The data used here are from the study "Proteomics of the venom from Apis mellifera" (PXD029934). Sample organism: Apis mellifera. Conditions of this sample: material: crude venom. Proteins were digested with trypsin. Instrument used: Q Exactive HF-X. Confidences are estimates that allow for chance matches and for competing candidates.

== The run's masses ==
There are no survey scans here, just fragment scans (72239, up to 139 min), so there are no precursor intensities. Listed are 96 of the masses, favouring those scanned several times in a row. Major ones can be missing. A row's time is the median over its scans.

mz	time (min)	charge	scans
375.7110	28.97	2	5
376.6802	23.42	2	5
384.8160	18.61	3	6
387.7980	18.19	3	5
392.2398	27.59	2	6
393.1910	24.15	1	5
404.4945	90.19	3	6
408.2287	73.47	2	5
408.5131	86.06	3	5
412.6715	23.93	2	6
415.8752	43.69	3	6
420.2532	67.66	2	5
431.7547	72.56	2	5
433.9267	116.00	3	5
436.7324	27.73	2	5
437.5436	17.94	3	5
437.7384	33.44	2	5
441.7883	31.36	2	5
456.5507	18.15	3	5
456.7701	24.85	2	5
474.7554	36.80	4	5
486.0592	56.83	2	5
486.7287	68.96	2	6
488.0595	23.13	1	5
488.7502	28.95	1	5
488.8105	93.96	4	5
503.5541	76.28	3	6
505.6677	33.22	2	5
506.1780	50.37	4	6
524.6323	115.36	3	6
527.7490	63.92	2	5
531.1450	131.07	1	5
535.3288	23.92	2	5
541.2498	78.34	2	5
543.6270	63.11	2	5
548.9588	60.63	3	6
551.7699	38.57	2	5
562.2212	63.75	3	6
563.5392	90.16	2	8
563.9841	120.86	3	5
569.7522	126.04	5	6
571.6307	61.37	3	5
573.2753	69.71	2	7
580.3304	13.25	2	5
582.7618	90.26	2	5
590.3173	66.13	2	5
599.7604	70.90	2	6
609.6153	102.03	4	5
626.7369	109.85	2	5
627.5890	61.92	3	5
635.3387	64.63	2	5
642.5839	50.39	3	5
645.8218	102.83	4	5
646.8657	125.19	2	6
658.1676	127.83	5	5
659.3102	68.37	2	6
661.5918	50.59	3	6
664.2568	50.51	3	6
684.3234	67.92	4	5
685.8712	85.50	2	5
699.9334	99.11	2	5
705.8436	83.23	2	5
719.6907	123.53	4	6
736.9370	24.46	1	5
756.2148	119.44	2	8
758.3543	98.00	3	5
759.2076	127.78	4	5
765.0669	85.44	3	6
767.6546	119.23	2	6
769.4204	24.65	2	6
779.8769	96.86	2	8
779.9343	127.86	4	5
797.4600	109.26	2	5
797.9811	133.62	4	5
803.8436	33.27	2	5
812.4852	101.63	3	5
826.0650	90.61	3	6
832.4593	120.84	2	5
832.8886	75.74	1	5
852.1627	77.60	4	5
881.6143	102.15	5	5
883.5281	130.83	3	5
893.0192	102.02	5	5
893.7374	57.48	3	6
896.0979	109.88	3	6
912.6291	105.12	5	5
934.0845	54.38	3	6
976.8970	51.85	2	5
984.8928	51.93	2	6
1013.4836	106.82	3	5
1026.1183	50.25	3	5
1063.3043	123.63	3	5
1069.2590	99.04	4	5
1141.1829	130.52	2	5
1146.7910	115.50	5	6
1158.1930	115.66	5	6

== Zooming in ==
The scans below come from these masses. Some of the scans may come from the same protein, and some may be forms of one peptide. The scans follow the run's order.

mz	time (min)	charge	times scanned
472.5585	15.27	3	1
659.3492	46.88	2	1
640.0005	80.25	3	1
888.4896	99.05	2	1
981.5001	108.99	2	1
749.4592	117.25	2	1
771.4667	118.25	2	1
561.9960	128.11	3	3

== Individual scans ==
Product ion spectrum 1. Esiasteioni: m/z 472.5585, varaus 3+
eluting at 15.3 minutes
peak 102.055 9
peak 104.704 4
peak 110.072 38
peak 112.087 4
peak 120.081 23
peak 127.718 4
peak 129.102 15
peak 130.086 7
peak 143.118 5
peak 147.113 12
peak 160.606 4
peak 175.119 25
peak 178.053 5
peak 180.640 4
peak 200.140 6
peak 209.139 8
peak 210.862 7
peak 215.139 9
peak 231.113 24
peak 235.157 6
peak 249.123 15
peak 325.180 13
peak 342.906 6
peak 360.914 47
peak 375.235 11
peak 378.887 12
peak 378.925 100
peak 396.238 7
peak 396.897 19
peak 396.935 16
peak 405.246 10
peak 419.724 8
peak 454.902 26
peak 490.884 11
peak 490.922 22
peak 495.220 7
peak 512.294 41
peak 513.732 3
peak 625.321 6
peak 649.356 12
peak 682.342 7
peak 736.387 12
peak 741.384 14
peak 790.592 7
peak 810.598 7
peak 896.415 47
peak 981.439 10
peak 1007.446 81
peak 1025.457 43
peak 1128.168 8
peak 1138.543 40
Candidate peptides:
1. EFLEC(cam)SHHTVR via the M+1 peak | 0.99
From: Uncharacterized protein LOC725260 (725260, A0A7M7FZE8)
Peak annotations: 175.119 = y1+; 375.235 = y3+; 512.294 = y4+; 649.356 = y5+; 325.180 = y5++; 736.387 = y6+; 896.415 = y7+; 1025.457 = y8+; 1138.543 = y9+; 1007.446 = y8-H2O+; 102.055 = a1+; 249.123 = a2+; 110.072 = immonium H; 112.087 = immonium R-NH3; 120.081 = immonium F

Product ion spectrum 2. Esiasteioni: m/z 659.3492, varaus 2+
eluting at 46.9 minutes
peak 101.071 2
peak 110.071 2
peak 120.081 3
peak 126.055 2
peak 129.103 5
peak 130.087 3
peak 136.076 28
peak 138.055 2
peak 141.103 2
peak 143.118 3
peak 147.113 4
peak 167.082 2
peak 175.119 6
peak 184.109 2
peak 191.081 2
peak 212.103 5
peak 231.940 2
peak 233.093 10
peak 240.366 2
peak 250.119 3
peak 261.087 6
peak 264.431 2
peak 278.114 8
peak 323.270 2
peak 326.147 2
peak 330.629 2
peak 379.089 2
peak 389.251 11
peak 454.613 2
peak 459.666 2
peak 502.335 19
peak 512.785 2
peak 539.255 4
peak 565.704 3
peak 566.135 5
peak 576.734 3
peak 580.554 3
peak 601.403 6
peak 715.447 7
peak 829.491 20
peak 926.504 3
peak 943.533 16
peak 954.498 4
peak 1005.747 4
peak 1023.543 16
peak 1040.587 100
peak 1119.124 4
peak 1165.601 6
Candidate peptides:
1. YNPNNNVLTIR | 0.99
From: Glucosidase II subunit alpha (551205, A0A7M7IXJ7)
Peak annotations: 175.119 = y1+; 389.251 = y3+; 502.335 = y4+; 601.403 = y5+; 715.447 = y6+; 829.491 = y7+; 943.533 = y8+; 1040.587 = y9+; 278.114 = b2+; 926.504 = y8-NH3+; 261.087 = b2-NH3+; 250.119 = a2+; 184.109 = internal-NP-CO; 212.103 = internal-NP; 326.147 = internal-NPN; 539.255 = internal-PNNNV; 136.076 = immonium Y

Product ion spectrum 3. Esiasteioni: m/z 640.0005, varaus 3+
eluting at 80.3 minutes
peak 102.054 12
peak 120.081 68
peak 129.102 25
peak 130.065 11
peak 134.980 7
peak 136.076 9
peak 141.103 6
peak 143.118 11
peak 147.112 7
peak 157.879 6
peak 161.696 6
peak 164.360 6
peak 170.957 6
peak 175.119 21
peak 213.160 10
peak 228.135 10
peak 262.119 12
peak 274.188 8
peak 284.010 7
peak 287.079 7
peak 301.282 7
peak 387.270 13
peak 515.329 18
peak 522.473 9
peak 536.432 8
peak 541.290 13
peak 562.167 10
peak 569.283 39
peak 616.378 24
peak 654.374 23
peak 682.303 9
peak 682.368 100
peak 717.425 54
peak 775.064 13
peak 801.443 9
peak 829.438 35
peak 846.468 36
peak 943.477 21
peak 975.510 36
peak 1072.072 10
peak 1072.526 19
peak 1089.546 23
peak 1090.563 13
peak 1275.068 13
Candidate peptides:
1. REPWLFNEETTQIVR | 0.99
From: Glucosidase II subunit alpha (551205, A0A7M7IXJ7)
Peak annotations: 175.119 = y1+; 274.188 = y2+; 387.270 = y3+; 515.329 = y4+; 616.378 = y5+; 717.425 = y6+; 846.468 = y7+; 975.510 = y8+; 1089.546 = y9+; 569.283 = b4+; 682.368 = b5+; 829.438 = b6+; 943.477 = b7+; 1072.526 = b8+; 541.290 = a4+; 654.374 = a5+; 801.443 = a6+; 213.160 = internal-IV; 262.119 = internal-FN; 102.054 = immonium E; 120.081 = immonium F

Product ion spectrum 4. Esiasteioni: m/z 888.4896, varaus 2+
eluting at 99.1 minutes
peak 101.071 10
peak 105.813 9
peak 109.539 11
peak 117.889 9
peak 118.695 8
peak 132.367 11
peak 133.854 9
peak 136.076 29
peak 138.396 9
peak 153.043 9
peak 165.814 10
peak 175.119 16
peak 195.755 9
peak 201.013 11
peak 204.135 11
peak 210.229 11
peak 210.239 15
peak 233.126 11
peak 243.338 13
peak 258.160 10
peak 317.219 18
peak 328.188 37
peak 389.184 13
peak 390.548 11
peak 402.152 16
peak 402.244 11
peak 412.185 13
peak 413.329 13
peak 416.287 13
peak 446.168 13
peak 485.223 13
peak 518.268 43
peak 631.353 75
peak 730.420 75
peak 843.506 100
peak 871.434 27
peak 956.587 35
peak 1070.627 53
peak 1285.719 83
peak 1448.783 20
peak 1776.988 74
Candidate peptides:
1. VDLYSQNILVISANAR | 0.99
From: Glucosidase II subunit alpha (551205, A0A7M7IXJ7)
Peak annotations: 175.119 = y1+; 518.268 = y5+; 631.353 = y6+; 730.420 = y7+; 843.506 = y8+; 956.587 = y9+; 1070.627 = y10+; 1285.719 = y12+; 1448.783 = y13+; 328.188 = b3+; 101.071 = immonium Q; 136.076 = immonium Y

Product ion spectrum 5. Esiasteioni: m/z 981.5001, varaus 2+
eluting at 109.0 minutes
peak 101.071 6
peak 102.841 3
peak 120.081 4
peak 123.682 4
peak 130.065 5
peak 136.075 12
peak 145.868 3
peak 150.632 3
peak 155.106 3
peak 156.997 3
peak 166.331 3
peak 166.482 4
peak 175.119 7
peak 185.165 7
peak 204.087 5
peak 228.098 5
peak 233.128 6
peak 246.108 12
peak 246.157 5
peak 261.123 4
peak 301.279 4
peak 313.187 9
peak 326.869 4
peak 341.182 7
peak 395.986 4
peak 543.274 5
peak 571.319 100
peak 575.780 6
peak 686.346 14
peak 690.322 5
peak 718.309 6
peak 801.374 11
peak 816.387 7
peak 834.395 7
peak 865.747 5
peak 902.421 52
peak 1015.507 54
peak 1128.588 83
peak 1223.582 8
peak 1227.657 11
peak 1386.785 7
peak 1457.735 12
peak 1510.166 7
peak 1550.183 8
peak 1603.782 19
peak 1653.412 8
Candidate peptides:
1. SGTIFDNVLITDDPEVAR | 0.99
From: Calreticulin (409165, A0A7M7GLV6)
Peak annotations: 175.119 = y1+; 246.157 = y2+; 571.319 = y5+; 686.346 = y6+; 801.374 = y7+; 902.421 = y8+; 1015.507 = y9+; 1128.588 = y10+; 1227.657 = y11+; 1603.782 = y14+; 246.108 = b3+; 834.395 = b8+; 228.098 = b3-H2O+; 341.182 = b4-H2O+; 718.309 = b7-NH3+; 816.387 = b8-H2O+; 120.081 = immonium F

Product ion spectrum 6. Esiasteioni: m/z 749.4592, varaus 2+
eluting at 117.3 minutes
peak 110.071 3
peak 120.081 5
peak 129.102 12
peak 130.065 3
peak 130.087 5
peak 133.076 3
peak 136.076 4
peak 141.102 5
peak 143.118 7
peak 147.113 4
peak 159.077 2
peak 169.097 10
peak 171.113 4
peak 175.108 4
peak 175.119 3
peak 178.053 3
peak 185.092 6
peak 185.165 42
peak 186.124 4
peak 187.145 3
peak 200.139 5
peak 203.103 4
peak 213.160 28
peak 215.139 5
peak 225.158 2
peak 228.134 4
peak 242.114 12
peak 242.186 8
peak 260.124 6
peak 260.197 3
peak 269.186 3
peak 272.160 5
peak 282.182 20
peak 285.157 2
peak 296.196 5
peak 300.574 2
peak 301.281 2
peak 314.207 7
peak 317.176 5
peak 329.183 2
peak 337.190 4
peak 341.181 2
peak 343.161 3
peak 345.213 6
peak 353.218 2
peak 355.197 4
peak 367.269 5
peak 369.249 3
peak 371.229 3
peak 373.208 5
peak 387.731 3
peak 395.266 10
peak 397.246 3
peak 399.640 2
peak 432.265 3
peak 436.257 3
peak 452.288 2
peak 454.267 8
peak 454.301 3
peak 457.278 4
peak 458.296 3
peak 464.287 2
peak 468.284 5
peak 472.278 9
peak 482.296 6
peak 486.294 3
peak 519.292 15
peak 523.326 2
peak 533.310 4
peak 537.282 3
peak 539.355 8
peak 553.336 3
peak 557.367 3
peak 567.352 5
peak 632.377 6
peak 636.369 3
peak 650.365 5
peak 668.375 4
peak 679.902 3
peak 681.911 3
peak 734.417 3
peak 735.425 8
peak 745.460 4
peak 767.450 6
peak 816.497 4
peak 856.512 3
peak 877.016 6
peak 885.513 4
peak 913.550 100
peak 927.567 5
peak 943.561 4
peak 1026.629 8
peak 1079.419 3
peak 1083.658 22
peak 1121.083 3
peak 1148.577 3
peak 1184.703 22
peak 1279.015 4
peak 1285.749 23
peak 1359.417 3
Candidate peptides:
1. VLTTGLPALVSWIK | 0.75
2. none of these | 0.25
Peak annotations: 147.113 = y1+; 260.197 = y2+; 533.310 = y4+; 632.377 = y5+; 745.460 = y6+; 816.497 = y7+; 913.550 = y8+; 457.278 = y8++; 1026.629 = y9+; 1083.658 = y10+; 1184.703 = y11+; 1285.749 = y12+; 213.160 = b2+; 314.207 = b3+; 472.278 = b5+; 129.102 = y1-H2O+; 130.087 = y1-NH3+; 242.186 = y2-H2O+; 296.196 = b3-H2O+; 397.246 = b4-H2O+; 454.267 = b5-H2O+; 567.352 = b6-H2O+; 185.165 = a2+; 141.102 = internal-PA-CO; 143.118 = internal-GL-CO; 159.077 = internal-TG; 169.097 = internal-PA; 171.113 = internal-GL; 175.108 = internal-TT-CO; 185.092 = internal-TT-H2O; 187.145 = internal-LT-CO; 203.103 = internal-TT; 215.139 = internal-LT; 242.114 = internal-TTG-H2O; 260.124 = internal-TTG; 272.160 = internal-TGL; 282.182 = internal-LPA; 371.229 = internal-ALVS; 373.208 = internal-LTTG; 395.266 = internal-LPAL; 468.284 = internal-PALVS

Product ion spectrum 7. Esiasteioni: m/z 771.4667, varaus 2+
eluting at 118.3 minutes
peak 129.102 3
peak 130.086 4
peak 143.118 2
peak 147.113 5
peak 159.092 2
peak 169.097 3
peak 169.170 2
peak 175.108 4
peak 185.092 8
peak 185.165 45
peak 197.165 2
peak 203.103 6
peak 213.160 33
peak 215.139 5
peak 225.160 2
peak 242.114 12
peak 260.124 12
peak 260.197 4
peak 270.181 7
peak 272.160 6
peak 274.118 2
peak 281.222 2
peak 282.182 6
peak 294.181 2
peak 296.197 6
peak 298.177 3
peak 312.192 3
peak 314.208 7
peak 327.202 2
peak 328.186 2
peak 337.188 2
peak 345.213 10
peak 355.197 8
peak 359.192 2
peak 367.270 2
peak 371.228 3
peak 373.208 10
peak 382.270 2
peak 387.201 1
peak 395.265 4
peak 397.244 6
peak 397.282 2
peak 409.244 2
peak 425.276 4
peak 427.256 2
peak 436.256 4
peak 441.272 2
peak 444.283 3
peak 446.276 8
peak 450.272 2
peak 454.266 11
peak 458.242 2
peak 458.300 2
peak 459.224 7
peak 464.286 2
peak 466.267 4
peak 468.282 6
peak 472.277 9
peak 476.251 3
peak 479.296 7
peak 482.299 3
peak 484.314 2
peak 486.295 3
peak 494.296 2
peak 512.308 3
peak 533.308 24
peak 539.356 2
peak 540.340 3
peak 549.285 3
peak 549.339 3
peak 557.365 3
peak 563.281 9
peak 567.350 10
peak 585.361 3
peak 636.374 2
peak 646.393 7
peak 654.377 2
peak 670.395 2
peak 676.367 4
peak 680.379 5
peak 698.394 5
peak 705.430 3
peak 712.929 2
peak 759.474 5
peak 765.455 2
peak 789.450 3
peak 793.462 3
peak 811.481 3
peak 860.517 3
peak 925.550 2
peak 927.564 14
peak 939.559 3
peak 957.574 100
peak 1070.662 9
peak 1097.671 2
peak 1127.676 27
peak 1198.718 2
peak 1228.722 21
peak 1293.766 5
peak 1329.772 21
Candidate peptides:
1. VLTTGLPTLISWIK | 0.75
2. none of these | 0.25
Peak annotations: 147.113 = y1+; 260.197 = y2+; 446.276 = y3+; 533.308 = y4+; 646.393 = y5+; 759.474 = y6+; 860.517 = y7+; 957.574 = y8+; 479.296 = y8++; 1070.662 = y9+; 1127.676 = y10+; 1228.722 = y11+; 1329.772 = y12+; 213.160 = b2+; 314.208 = b3+; 472.277 = b5+; 585.361 = b6+; 129.102 = y1-H2O+; 130.086 = y1-NH3+; 939.559 = y8-H2O+; 712.929 = y13-H2O++; 296.197 = b3-H2O+; 397.244 = b4-H2O+; 454.266 = b5-H2O+; 567.350 = b6-H2O+; 765.455 = b8-H2O+; 185.165 = a2+; 444.283 = a5+; 557.365 = a6+; 175.108 = internal-TT-CO; 185.092 = internal-TT-H2O; 203.103 = internal-TT; 215.139 = internal-LT; 242.114 = internal-TTG-H2O; 260.124 = internal-TTG; 272.160 = internal-TGL; 274.118 = internal-SW; 294.181 = internal-LPT-H2O; 312.192 = internal-LPT; 373.208 = internal-LTTG; 387.201 = internal-ISW; 425.276 = internal-LPTL; 512.308 = internal-PTLIS; 159.092 = immonium W

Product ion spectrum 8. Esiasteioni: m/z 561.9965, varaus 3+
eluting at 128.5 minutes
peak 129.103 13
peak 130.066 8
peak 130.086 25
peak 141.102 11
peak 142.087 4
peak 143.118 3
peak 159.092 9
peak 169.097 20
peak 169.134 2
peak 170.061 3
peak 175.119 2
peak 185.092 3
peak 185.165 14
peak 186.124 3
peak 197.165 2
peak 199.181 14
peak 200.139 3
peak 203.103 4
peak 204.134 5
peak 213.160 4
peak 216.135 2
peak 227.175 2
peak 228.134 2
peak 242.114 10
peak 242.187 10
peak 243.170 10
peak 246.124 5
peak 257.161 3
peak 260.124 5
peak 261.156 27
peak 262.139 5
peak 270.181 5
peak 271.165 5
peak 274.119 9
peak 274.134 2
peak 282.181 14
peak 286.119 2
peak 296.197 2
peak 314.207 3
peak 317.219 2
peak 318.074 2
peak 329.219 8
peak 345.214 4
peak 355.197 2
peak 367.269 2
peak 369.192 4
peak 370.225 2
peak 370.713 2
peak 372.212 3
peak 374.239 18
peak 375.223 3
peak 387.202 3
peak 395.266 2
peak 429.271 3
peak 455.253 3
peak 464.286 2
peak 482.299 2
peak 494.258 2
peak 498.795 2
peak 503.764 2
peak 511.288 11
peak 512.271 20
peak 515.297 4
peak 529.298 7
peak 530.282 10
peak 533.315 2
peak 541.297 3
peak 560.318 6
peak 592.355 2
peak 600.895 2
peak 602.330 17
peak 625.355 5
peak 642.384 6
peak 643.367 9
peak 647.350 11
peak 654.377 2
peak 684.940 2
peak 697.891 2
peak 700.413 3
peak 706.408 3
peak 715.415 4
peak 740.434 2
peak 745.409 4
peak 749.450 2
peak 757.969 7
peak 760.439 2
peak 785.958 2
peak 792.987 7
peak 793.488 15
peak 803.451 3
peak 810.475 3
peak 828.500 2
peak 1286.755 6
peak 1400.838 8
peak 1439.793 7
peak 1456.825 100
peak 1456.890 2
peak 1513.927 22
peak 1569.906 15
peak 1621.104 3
Candidate peptides: none found

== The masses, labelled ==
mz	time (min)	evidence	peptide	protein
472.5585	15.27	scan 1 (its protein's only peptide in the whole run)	EFLEC(cam)SHHTVR via the M+1 peak	Uncharacterized protein LOC725260 (A0A7M7FZE8) (rests on one peptide)
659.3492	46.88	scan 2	YNPNNNVLTIR	Glucosidase II subunit alpha (A0A7M7IXJ7)
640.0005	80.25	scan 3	REPWLFNEETTQIVR	Glucosidase II subunit alpha (A0A7M7IXJ7)
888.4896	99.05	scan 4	VDLYSQNILVISANAR	Glucosidase II subunit alpha (A0A7M7IXJ7)
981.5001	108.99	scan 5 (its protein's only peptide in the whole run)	SGTIFDNVLITDDPEVAR	Calreticulin (A0A7M7GLV6) (rests on one peptide)
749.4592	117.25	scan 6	VLTTGLPALVSWIK (uncertain)	-
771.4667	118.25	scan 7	VLTTGLPTLISWIK (uncertain)	-
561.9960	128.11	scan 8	not assigned	-

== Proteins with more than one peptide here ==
- Scans 2, 3 and 4: 3 peptides of Glucosidase II subunit alpha (551205, A0A7M7IXJ7). These scans cover residues 154-169, 671-685 and 907-917 of its 933 residues.